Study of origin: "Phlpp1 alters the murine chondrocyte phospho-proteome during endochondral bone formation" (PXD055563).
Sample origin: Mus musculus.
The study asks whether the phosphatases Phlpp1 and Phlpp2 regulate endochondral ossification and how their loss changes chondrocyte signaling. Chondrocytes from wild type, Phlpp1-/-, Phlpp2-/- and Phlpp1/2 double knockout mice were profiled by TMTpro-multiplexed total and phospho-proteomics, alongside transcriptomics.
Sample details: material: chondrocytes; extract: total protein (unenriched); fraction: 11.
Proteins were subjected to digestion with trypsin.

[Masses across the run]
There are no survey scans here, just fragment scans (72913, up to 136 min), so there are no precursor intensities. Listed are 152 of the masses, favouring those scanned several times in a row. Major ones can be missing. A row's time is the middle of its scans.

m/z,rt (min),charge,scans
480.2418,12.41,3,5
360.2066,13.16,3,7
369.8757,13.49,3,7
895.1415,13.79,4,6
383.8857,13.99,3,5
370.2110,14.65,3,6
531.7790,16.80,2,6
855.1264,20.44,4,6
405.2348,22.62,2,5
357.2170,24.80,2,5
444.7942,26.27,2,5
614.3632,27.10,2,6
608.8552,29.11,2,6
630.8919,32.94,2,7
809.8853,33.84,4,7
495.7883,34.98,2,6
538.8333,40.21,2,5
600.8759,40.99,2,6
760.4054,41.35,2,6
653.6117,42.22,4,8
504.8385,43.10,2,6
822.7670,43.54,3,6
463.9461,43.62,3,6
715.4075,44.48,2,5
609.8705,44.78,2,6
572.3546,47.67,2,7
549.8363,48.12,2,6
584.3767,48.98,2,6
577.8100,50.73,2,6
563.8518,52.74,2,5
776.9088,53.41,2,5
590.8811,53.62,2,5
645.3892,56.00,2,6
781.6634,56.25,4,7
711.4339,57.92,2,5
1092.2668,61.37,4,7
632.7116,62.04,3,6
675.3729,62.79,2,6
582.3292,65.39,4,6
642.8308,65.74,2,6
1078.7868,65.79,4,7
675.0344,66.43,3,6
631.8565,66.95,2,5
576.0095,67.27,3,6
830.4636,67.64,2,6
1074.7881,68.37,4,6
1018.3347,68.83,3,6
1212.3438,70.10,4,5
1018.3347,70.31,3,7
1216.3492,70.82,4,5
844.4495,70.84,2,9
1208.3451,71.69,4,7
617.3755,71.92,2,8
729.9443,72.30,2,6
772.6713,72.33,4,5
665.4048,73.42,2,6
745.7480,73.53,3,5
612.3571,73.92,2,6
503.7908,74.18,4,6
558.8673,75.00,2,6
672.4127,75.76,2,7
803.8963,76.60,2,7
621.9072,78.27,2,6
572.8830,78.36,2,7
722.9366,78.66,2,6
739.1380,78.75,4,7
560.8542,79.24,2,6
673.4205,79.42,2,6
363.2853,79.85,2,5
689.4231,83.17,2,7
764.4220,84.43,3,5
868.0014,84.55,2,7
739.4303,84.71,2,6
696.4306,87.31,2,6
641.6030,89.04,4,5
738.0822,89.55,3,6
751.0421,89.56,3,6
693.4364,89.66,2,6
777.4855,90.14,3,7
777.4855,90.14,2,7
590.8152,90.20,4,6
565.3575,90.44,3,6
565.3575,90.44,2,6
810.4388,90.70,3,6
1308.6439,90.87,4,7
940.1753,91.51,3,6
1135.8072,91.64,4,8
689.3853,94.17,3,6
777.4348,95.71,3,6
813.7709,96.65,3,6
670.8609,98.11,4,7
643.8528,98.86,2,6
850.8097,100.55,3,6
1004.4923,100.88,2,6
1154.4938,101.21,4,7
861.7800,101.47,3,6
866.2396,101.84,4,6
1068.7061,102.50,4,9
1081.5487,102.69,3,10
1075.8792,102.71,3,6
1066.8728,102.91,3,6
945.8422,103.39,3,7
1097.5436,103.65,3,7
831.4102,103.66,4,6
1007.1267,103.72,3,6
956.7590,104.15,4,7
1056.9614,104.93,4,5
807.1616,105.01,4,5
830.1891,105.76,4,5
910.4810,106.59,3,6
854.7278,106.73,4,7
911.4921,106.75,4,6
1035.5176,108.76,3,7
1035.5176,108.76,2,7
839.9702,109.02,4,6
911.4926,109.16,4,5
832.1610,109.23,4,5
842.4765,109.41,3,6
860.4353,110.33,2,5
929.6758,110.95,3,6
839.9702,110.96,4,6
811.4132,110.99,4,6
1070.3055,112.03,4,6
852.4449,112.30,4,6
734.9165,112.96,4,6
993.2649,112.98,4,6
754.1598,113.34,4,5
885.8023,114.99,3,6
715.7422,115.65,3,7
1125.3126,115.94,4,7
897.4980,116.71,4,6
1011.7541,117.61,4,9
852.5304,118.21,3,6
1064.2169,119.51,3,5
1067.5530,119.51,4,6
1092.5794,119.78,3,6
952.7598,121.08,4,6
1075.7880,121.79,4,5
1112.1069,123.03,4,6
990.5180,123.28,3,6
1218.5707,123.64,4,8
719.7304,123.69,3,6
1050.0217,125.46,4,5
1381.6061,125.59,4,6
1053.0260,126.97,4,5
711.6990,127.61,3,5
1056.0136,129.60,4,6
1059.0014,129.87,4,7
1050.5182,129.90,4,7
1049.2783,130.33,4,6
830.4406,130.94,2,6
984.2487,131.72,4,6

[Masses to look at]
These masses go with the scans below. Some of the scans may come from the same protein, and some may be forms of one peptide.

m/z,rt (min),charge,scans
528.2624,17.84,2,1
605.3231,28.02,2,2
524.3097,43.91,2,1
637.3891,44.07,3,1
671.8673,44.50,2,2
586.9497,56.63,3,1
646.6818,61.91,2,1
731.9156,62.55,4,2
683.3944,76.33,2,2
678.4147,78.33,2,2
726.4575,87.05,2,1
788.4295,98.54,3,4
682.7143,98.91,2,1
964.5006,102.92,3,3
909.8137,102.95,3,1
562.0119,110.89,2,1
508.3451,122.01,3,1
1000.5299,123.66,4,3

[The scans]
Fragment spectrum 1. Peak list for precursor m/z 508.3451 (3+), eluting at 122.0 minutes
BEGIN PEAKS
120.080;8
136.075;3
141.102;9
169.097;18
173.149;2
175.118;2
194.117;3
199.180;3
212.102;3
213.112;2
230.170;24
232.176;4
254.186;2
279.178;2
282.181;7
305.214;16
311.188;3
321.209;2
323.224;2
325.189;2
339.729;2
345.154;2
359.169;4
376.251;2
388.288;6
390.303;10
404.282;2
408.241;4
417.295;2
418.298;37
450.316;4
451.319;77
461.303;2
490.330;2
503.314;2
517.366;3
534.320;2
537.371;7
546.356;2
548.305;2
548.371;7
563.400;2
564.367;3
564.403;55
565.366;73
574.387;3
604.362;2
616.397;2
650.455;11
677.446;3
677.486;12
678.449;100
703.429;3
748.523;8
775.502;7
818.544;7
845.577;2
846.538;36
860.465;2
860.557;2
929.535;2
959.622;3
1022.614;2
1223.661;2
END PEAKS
Match: (tmtpro)-LFLPAILK(tmtpro)
Estimated probability: 0.99
Fragment annotation: 120.080 = imm. F, 141.102 = int PA-CO, 169.097 = int PA, 282.181 = int LPA, 305.214 = tag ion, 390.303 = a1, 418.298 = b1, 451.319 = y1, 537.371 = a2, 564.403 = y2, 565.366 = b2, 650.455 = a3, 677.486 = y3, 678.449 = b3, 748.523 = y4, 775.502 = b4, 818.544 = a5, 845.577 = y5, 846.538 = b5, 959.622 = b6

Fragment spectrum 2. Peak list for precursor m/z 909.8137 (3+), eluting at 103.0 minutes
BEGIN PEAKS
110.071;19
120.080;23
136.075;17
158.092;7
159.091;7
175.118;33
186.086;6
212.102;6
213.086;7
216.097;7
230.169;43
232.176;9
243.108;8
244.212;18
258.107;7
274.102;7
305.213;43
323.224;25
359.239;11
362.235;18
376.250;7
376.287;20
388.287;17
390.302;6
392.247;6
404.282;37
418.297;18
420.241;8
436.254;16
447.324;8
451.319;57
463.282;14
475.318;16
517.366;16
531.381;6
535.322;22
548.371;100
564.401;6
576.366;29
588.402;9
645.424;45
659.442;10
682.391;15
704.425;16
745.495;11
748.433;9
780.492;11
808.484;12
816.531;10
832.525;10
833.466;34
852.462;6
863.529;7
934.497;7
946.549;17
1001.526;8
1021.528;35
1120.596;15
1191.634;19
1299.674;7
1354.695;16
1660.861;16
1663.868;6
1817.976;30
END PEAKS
Match: (tmtpro)-GTIQELGQNQYAVSGEIFVVDR
Estimated probability: 0.99
Fragment annotation: 120.080 = imm. F, 136.075 = imm. Y, 158.092 = y1-NH3, 175.118 = y1, 274.102 = int SGE, 305.213 = tag ion, 362.235 = b1, 463.282 = b2, 548.371 = a3, 576.366 = b3, 704.425 = b4, 748.433 = y6, 833.466 = b5, 934.497 = y8, 946.549 = b6, 1021.528 = y9, 1120.596 = y10, 1191.634 = y11, 1354.695 = y12

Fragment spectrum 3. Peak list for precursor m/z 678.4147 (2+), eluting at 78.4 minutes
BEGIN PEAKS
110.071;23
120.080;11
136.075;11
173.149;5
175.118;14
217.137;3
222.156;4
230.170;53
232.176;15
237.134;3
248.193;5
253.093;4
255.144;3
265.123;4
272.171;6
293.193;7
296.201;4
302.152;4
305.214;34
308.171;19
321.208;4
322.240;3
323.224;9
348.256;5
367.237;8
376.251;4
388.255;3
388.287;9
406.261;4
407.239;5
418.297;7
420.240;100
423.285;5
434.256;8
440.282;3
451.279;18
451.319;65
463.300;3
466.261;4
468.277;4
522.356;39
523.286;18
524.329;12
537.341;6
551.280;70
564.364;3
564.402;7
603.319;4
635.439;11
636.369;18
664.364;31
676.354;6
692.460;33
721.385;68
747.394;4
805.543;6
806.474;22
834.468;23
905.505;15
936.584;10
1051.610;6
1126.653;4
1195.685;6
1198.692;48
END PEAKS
Match: (tmtpro)-DMIGIAK(tmtpro)
Estimated probability: 0.99
Fragment annotation: 302.152 = int MIG, 305.214 = tag ion, 420.240 = b1, 451.319 = y1, 522.356 = y2, 523.286 = a2, 551.280 = b2, 635.439 = y3, 636.369 = a3, 664.364 = b3, 692.460 = y4, 721.385 = b4, 805.543 = y5, 806.474 = a5, 834.468 = b5, 905.505 = b6, 936.584 = y6

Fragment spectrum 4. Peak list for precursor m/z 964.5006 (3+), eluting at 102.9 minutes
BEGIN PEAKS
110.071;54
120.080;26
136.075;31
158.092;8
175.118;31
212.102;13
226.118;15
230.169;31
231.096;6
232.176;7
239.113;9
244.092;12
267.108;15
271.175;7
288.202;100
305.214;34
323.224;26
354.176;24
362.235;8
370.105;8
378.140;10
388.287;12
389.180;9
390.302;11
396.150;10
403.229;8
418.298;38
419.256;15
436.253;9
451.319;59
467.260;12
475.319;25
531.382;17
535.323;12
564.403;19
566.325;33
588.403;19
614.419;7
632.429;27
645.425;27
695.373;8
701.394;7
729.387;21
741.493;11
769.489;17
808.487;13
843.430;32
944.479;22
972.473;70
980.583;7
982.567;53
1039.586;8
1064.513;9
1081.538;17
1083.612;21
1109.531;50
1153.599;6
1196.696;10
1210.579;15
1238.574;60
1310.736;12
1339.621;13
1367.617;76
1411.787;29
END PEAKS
Match: (tmtpro)-NFYNEHEEITNLTPQQLIDLR
Estimated probability: 0.99
Fragment annotation: 110.071 = imm. H, 120.080 = imm. F, 136.075 = imm. Y, 158.092 = y1-NH3, 175.118 = y1, 226.118 = int PQ, 239.113 = int EH-CO, 244.092 = int NE, 267.108 = int EH, 271.175 = y2-NH3, 288.202 = y2, 305.214 = tag ion, 354.176 = int PQQ, 378.140 = int EHE-H2O, 396.150 = int EHE, 403.229 = y3, 419.256 = b1, 467.260 = int PQQL, 566.325 = b2, 695.373 = int PQQLID, 701.394 = a3, 729.387 = b3, 843.430 = b4, 944.479 = a5, 972.473 = b5, 982.567 = y8, 1081.538 = a6, 1083.612 = y9, 1109.531 = b6, 1196.696 = y10, 1210.579 = a7, 1238.574 = b7, 1310.736 = y11, 1339.621 = a8, 1367.617 = b8, 1411.787 = y12

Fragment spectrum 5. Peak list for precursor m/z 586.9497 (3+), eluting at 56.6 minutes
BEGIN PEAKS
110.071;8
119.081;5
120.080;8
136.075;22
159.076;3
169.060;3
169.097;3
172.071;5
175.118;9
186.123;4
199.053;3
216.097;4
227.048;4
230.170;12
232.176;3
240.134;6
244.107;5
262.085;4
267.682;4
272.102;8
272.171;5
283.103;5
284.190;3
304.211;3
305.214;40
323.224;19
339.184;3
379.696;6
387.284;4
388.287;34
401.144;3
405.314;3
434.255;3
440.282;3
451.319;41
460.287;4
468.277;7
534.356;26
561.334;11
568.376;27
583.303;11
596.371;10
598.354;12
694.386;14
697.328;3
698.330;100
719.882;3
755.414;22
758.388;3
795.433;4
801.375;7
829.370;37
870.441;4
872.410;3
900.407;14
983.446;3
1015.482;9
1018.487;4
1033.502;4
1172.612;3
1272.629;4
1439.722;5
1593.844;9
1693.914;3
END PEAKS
Match: (tmtpro)-YDDMATC(cam)M(ox)K(tmtpro)
Estimated probability: 0.99
Fragment annotation: 136.075 = imm. Y, 305.214 = tag ion, 379.696 = y3(2+), 440.282 = a1, 451.319 = y1, 468.277 = b1, 534.356 = y2-CH4SO, 583.303 = b2, 598.354 = y2, 694.386 = y3-CH4SO, 698.330 = b3, 758.388 = y3, 795.433 = y4-CH4SO, 801.375 = a4, 829.370 = b4, 872.410 = a5, 900.407 = b5, 983.446 = b6-H2O

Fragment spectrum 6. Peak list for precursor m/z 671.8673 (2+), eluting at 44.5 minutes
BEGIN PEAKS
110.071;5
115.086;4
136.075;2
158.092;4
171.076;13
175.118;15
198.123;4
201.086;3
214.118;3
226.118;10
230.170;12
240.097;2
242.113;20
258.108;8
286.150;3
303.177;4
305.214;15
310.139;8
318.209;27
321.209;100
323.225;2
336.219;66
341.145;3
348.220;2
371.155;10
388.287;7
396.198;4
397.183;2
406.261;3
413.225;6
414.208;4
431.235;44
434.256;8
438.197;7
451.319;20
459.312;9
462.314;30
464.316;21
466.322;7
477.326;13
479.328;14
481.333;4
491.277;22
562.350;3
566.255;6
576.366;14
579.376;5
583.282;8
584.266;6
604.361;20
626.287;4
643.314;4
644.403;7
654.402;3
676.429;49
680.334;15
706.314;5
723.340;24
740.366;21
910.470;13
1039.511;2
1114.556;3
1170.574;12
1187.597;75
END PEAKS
Match: (ac)-AGAEAPQPQK(tmtpro)
Estimated probability: 0.90
Fragment annotation: 171.076 = b2, 214.118 = a3, 242.113 = b3, 305.214 = tag ion, 371.155 = b4, 451.319 = y1, 562.350 = y2-NH3, 579.376 = y2, 676.429 = y3
Probably co-isolated: (tmtpro)-EGIPPDQQR, charge 2, m/z 672.37; its peaks: 175.118 = y1, 303.177 = y2, 431.235 = y3, 491.277 = b2, 604.361 = b3, 643.314 = y5, 740.366 = y6, 910.470 = y8

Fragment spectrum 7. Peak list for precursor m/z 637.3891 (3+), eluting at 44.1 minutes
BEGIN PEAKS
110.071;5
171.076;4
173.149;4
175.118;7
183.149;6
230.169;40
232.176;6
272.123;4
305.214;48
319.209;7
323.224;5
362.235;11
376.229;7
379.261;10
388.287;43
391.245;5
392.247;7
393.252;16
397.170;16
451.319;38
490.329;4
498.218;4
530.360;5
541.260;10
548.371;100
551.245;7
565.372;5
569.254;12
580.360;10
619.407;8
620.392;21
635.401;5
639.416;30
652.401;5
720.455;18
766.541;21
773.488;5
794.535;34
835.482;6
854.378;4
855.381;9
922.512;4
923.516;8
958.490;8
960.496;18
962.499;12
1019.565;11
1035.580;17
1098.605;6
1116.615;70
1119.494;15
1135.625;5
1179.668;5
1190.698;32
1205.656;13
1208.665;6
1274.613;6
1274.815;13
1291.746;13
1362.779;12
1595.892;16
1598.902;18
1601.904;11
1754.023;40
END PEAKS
Match: (tmtpro)-GK(tmtpro)PPSDTAPK(tmtpro)
Estimated probability: 0.99
Fragment annotation: 305.214 = tag ion, 362.235 = b1, 397.170 = int PPSD, 451.319 = y1, 498.218 = int PPSDT, 530.360 = y2-H2O, 548.371 = y2, 569.254 = int PPSDTA, 619.407 = y3, 720.455 = y4, 766.541 = a2, 794.535 = b2, 835.482 = y5, 922.512 = y6, 1019.565 = y7, 1098.605 = y8-H2O, 1116.615 = y8, 1190.698 = b6, 1291.746 = b7, 1362.779 = b8

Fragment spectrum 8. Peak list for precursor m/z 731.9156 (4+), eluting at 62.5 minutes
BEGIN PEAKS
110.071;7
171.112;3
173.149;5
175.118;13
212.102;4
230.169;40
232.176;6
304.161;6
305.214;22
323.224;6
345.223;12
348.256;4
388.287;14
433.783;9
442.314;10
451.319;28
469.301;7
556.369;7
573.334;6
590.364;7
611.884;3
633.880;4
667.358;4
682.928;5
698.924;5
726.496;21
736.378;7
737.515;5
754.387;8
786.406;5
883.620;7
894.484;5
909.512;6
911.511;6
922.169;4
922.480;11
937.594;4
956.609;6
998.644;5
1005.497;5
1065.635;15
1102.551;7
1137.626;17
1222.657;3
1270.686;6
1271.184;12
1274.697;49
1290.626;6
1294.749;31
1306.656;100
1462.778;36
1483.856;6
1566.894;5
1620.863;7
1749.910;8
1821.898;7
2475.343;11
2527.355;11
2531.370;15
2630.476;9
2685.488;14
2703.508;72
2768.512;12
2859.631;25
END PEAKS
Match: (tmtpro)-K(tmtpro)EAELDM(ox)NEELDK(tmtpro)K(tmtpro)
Estimated probability: 0.99
Fragment annotation: 305.214 = tag ion, 433.783 = b2(2+), 442.314 = y2(2+), 451.319 = y1, 469.301 = b3(2+), 556.369 = y4(2+), 590.364 = b5(2+), 611.884 = y5-H2O(2+), 737.515 = b1, 883.620 = y2, 937.594 = b3, 998.644 = y3, 1294.749 = b6, 1483.856 = y7, 1566.894 = y8-CH4SO, 1620.863 = b9-CH4SO, 1749.910 = b10-CH4SO

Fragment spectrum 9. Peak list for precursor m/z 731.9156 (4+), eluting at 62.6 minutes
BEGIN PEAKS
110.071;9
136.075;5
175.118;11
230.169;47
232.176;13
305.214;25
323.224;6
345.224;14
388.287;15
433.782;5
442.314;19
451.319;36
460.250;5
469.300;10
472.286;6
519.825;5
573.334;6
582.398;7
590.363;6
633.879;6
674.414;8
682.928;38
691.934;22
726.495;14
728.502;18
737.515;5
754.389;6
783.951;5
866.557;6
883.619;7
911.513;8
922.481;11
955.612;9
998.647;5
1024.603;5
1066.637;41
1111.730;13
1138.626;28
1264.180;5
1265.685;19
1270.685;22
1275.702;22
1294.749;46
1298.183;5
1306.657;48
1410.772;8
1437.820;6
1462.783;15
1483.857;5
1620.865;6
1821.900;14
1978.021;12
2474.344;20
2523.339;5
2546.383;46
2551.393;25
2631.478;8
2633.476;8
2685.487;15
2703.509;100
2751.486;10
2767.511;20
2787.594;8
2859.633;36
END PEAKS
The same precursor as scan 8 and at about the same time. The peaks in common include scan 8's b3(2+), b5(2+), b6, y1, y2, y2(2+), y3 and y7.
Match: (tmtpro)-K(tmtpro)EAELDM(ox)NEELDK(tmtpro)K(tmtpro)
Estimated probability: 0.99
Fragment annotation: 305.214 = tag ion, 433.782 = b2(2+), 442.314 = y2(2+), 451.319 = y1, 469.300 = b3(2+), 590.363 = b5(2+), 737.515 = b1, 866.557 = b2, 883.619 = y2, 998.647 = y3, 1066.637 = b4, 1111.730 = y4, 1294.749 = b6, 1483.857 = y7, 1620.865 = b9-CH4SO, 1978.021 = b12-CH4SO

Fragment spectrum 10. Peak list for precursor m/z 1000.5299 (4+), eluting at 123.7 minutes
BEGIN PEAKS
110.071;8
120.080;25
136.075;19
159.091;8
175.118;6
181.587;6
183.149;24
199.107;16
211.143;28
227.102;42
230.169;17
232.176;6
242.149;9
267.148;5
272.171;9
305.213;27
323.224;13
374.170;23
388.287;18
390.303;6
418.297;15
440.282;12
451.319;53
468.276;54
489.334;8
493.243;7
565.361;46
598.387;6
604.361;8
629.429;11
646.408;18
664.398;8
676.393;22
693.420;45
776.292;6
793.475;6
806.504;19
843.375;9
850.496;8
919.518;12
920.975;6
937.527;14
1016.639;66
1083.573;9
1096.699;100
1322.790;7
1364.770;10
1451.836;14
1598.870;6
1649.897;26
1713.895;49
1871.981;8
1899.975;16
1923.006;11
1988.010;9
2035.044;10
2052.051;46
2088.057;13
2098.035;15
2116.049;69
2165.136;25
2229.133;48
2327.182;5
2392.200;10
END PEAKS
Match: (tmtpro)-YPVK(tmtpro)PEEM(ox)DWSELYPEFFAPLIQNK(tmtpro)
Estimated probability: 0.99
Fragment annotation: 120.080 = imm. F, 136.075 = imm. Y, 159.091 = imm. W, 183.149 = int PL-CO, 199.107 = int PE-CO, 211.143 = int PL, 227.102 = int PE, 242.149 = int IQ, 305.213 = tag ion, 374.170 = int PEF, 440.282 = a1, 451.319 = y1, 468.276 = b1, 565.361 = y2, 629.429 = int PVK(tmtpro), 664.398 = b3, 676.393 = y3-NH3, 693.420 = y3, 806.504 = y4, 1016.639 = y6, 1096.699 = b4, 1322.790 = b6, 1451.836 = b7, 1598.870 = b8, 1649.897 = b9-CH4SO, 1713.895 = b9, 1871.981 = a10, 1899.975 = b10, 1923.006 = b11-CH4SO, 2052.051 = b12-CH4SO, 2088.057 = a12, 2098.035 = b12-H2O, 2116.049 = b12, 2165.136 = b13-CH4SO, 2229.133 = b13, 2392.200 = b14

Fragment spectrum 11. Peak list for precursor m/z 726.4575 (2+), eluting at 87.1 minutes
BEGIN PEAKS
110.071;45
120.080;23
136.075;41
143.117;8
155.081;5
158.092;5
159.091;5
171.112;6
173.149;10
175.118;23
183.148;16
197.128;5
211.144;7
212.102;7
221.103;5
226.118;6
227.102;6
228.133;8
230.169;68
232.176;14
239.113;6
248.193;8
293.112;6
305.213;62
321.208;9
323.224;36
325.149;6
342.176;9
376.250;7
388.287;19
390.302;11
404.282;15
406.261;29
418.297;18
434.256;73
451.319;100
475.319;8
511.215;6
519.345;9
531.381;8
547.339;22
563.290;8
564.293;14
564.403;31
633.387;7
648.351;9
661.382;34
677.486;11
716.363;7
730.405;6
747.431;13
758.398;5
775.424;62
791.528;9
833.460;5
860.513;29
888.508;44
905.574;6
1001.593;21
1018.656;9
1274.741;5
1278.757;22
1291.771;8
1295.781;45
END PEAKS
Match: (tmtpro)-EINNIIK(tmtpro)
Estimated probability: 0.95
Fragment annotation: 305.213 = tag ion, 342.176 = int INN, 406.261 = a1, 434.256 = b1, 451.319 = y1, 519.345 = a2, 547.339 = b2, 564.403 = y2, 633.387 = a3, 661.382 = b3, 677.486 = y3, 747.431 = a4, 758.398 = b4-NH3, 775.424 = b4, 791.528 = y4, 860.513 = a5, 888.508 = b5, 905.574 = y5, 1001.593 = b6, 1018.656 = y6

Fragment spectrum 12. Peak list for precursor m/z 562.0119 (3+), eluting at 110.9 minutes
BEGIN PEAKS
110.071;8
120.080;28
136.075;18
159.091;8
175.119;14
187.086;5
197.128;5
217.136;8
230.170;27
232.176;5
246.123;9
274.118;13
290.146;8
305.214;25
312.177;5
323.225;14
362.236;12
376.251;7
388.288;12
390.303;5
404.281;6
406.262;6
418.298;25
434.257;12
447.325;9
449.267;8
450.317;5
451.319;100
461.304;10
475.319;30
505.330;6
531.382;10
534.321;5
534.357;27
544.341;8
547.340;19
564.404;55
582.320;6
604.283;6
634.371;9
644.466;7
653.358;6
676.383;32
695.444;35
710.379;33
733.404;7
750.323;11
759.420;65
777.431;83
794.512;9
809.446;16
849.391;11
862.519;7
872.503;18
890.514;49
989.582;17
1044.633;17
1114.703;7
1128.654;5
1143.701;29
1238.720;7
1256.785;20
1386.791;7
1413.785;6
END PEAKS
Match: (tmtpro)-LEETLVMLK(tmtpro)
Estimated probability: 0.99
Fragment annotation: 305.214 = tag ion, 390.303 = a1, 418.298 = b1, 451.319 = y1, 547.340 = b2, 564.404 = y2, 676.383 = b3, 695.444 = y3, 759.420 = b4-H2O, 777.431 = b4, 794.512 = y4, 862.519 = a5, 872.503 = b5-H2O, 890.514 = b5, 989.582 = b6

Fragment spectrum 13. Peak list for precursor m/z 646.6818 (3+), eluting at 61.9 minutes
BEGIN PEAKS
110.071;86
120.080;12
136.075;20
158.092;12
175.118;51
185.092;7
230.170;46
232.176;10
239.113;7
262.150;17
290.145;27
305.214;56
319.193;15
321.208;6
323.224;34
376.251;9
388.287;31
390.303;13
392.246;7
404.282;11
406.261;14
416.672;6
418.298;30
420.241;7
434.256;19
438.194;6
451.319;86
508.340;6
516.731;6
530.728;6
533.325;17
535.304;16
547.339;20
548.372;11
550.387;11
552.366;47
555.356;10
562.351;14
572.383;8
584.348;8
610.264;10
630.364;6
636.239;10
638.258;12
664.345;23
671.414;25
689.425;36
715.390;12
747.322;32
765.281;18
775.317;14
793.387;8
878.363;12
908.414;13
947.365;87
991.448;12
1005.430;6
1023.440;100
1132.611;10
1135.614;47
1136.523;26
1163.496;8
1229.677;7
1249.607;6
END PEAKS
Match: (tmtpro)-TEEEDDLIHTK(tmtpro)
Estimated probability: 0.99
Fragment annotation: 110.071 = imm. H, 305.214 = tag ion, 406.261 = b1, 451.319 = y1, 535.304 = b2, 552.366 = y2, 664.345 = b3, 671.414 = y3-H2O, 689.425 = y3, 793.387 = b4, 908.414 = b5, 1005.430 = b6-H2O, 1023.440 = b6, 1136.523 = b7, 1249.607 = b8

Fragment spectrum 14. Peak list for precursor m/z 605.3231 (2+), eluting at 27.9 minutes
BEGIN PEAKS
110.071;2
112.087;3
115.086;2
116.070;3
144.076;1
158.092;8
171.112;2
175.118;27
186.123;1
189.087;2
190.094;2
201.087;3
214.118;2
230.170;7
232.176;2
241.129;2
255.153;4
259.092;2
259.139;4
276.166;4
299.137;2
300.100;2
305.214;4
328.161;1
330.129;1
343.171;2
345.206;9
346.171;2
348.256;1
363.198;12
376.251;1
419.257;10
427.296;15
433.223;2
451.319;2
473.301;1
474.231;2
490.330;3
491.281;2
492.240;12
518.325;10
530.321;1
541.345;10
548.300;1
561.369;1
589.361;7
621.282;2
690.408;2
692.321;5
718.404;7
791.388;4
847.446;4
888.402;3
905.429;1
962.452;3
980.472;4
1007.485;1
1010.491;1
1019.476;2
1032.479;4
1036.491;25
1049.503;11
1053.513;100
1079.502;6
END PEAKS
Match: (tmtpro)-NVAEESTR
Estimated probability: 0.99
Fragment annotation: 112.087 = imm. R-NH3, 158.092 = y1-NH3, 175.118 = y1, 259.139 = y2-NH3, 276.166 = y2, 305.214 = tag ion, 330.129 = int AEE, 346.171 = y3-NH3, 363.198 = y3, 419.257 = b1, 474.231 = y4-H2O, 490.330 = a2, 492.240 = y4, 518.325 = b2, 561.369 = a3, 589.361 = b3, 621.282 = y5, 690.408 = a4, 692.321 = y6, 718.404 = b4, 791.388 = y7, 847.446 = b5

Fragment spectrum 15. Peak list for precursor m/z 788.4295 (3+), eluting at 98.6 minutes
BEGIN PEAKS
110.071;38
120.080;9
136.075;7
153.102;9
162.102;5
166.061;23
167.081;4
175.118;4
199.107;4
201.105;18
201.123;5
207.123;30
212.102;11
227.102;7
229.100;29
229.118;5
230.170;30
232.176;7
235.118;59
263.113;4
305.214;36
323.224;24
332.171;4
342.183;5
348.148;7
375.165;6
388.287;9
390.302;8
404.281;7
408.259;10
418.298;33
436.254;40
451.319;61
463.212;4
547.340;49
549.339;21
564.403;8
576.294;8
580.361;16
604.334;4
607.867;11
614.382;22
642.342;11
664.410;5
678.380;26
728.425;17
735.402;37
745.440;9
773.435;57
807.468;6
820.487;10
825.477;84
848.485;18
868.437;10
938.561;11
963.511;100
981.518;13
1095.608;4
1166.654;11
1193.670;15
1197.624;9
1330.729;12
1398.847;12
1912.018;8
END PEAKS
Match: (tmtpro)-MLEGLDPHPMLPNYK(tmtpro)
Estimated probability: 0.99
Fragment annotation: 110.071 = imm. H, 136.075 = imm. Y, 201.105 = int PM-CO, 201.123 = int LD-CO, 207.123 = int PH-CO, 212.102 = int PN, 229.100 = int PM, 229.118 = int LD, 235.118 = int PH, 305.214 = tag ion, 332.171 = int PHP, 342.183 = int PML, 375.165 = int PNY, 408.259 = a1, 436.254 = b1, 451.319 = y1, 463.212 = int PHPM, 549.339 = b2, 576.294 = int PHPML, 614.382 = y2, 678.380 = b3, 728.425 = y3, 735.402 = b4, 807.468 = y4-H2O, 820.487 = a5, 825.477 = y4, 848.485 = b5, 938.561 = y5, 963.511 = b6, 1166.654 = y7, 1197.624 = b8

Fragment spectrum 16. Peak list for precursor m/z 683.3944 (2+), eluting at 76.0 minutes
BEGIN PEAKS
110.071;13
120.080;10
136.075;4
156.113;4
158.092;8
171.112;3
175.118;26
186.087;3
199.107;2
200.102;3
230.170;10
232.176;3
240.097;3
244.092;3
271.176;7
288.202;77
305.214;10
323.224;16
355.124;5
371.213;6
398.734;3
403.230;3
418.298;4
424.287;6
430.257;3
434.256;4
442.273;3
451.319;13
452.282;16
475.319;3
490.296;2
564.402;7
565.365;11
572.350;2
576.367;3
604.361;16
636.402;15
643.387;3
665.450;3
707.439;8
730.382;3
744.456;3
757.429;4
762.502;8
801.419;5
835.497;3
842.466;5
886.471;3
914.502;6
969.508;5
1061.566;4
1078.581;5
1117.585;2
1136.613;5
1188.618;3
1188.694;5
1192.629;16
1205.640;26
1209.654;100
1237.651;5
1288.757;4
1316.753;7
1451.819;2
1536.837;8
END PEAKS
Match: (tmtpro)-FLAAQQDLR
Estimated probability: 0.99
Fragment annotation: 120.080 = imm. F, 158.092 = y1-NH3, 175.118 = y1, 271.176 = y2-NH3, 288.202 = y2, 305.214 = tag ion, 403.230 = y3, 424.287 = a1, 452.282 = b1, 565.365 = b2, 636.402 = b3, 707.439 = b4, 730.382 = y6, 801.419 = y7, 835.497 = b5, 914.502 = y8, 1078.581 = b7

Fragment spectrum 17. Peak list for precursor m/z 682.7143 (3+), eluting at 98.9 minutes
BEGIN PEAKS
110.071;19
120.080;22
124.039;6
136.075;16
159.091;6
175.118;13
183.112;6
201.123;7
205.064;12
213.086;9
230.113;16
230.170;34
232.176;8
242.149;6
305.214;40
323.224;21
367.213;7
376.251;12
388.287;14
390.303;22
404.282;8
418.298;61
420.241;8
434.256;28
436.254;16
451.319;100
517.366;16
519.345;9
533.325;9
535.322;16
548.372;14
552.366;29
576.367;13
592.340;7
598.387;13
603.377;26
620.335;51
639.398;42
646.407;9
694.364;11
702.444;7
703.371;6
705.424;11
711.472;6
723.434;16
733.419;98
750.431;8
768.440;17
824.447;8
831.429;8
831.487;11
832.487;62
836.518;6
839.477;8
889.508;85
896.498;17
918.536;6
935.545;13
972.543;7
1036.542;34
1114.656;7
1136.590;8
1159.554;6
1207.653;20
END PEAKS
Match: (tmtpro)-EWLVGM(ox)LGAESTK(tmtpro) at M+1
Estimated probability: 0.99
Fragment annotation: 159.091 = imm. W, 205.064 = int GM(ox), 242.149 = int LGA, 305.214 = tag ion, 420.241 = y5(2+), 434.256 = b1, 451.319 = y1, 552.366 = y2, 592.340 = a2, 620.335 = b2, 639.398 = y3, 705.424 = a3, 733.419 = b3, 750.431 = y4-H2O, 768.440 = y4, 832.487 = b4, 839.477 = y5, 889.508 = b5, 896.498 = y6, 972.543 = b6-CH4SO, 1036.542 = b6

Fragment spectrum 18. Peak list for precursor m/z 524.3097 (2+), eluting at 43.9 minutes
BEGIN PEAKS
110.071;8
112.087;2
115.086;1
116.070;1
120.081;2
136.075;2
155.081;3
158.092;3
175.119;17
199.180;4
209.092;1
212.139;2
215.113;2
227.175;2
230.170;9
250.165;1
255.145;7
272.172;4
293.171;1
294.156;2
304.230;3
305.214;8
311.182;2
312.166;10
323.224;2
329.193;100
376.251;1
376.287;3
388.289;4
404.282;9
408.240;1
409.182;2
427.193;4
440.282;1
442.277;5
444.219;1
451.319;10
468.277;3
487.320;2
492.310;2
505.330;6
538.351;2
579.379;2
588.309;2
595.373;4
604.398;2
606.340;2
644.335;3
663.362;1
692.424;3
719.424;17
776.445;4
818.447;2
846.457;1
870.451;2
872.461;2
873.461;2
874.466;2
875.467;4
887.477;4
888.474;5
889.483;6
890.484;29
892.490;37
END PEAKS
Match: (tmtpro)-VTVDGPR
Estimated probability: 0.99
Fragment annotation: 112.087 = imm. R-NH3, 155.081 = int GP, 158.092 = y1-NH3, 175.119 = y1, 255.145 = y2-NH3, 272.172 = y2, 305.214 = tag ion, 311.182 = y3-H2O, 312.166 = y3-NH3, 329.193 = y3, 376.287 = a1, 404.282 = b1, 427.193 = y4-NH3, 444.219 = y4, 487.320 = b2-H2O, 505.330 = b2, 604.398 = b3, 644.335 = y6, 719.424 = b4, 776.445 = b5

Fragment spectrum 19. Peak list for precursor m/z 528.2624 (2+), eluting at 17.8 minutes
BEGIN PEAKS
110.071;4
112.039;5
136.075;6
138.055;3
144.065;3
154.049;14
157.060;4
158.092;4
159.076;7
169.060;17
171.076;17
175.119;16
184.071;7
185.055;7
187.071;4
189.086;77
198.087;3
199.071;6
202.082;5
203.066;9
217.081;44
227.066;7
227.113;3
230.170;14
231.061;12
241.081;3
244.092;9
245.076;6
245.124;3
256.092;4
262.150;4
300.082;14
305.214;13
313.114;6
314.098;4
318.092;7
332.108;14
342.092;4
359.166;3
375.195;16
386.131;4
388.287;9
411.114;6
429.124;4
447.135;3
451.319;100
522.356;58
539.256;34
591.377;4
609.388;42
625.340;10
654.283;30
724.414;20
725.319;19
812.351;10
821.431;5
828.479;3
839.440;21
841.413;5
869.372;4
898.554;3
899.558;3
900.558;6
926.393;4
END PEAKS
Match: SEDDSAK(tmtpro)
Estimated probability: 0.98
Fragment annotation: 159.076 = int SA, 185.055 = int DS-H2O, 189.086 = a2, 199.071 = b2-H2O, 203.066 = int DS, 217.081 = b2, 227.066 = int ED-H2O, 231.061 = int DD, 245.076 = int ED, 300.082 = int DDS-H2O, 305.214 = tag ion, 314.098 = b3-H2O, 318.092 = int DDS, 332.108 = b3, 429.124 = b4-H2O, 447.135 = b4, 451.319 = y1, 522.356 = y2, 591.377 = y3-H2O, 609.388 = y3, 724.414 = y4, 821.431 = y5-H2O, 839.440 = y5

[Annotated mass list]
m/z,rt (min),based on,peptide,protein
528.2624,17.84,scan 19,SEDDSAK(tmtpro),Top2b
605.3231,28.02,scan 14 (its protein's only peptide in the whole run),(tmtpro)-NVAEESTR,Usp16 (rests on one peptide)
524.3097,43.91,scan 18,(tmtpro)-VTVDGPR,Runx2 (or a close relative)
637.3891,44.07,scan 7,(tmtpro)-GK(tmtpro)PPSDTAPK(tmtpro),Top2b
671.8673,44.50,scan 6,(ac)-AGAEAPQPQK(tmtpro),Mettl1
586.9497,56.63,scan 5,(tmtpro)-YDDMATC(cam)M(ox)K(tmtpro),Ywhaq
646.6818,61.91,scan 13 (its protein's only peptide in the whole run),(tmtpro)-TEEEDDLIHTK(tmtpro),Crlf2 (rests on one peptide)
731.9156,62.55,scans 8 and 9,(tmtpro)-K(tmtpro)EAELDM(ox)NEELDK(tmtpro)K(tmtpro),Pafah1b1
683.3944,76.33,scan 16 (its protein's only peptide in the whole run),(tmtpro)-FLAAQQDLR,Pvr (rests on one peptide)
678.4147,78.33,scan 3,(tmtpro)-DMIGIAK(tmtpro),Ddx42
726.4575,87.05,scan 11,(tmtpro)-EINNIIK(tmtpro),Top2b (or a close relative)
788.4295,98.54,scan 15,(tmtpro)-MLEGLDPHPMLPNYK(tmtpro),Top2b
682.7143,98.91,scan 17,(tmtpro)-EWLVGM(ox)LGAESTK(tmtpro) at M+1,Top2b
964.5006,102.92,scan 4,(tmtpro)-NFYNEHEEITNLTPQQLIDLR,Ddx42
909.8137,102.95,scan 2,(tmtpro)-GTIQELGQNQYAVSGEIFVVDR,Top2b
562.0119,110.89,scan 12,(tmtpro)-LEETLVMLK(tmtpro),Gxylt2
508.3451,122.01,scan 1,(tmtpro)-LFLPAILK(tmtpro),Gxylt2
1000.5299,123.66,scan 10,(tmtpro)-YPVK(tmtpro)PEEM(ox)DWSELYPEFFAPLIQNK(tmtpro),Mettl1

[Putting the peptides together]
- Scans 1 and 12: 2 peptides of Glucoside xylosyltransferase 2 (Gxylt2, Q810K9). These scans cover residues 122-130 and 198-205 of its 444 residues.
- Scans 2, 7, 11, 15, 17 and 19: 6 peptides of DNA topoisomerase 2-beta (Top2b, Q64511). These scans cover residues 515-521, 888-902, 906-927, 1044-1056, 1444-1450 and 1484-1493 of its 1612 residues. 1 of the peptides could also come from a close relative.
- Scans 3 and 4: 2 peptides of ATP-dependent RNA helicase DDX42 (Ddx42, Q810A7). These scans cover residues 216-236 and 292-298 of its 929 residues.
- Scans 6 and 10: 2 peptides of tRNA (guanine-N(7)-)-methyltransferase (Mettl1, Q9Z120). These scans cover residues 3-12 and 31-55 of its 268 residues.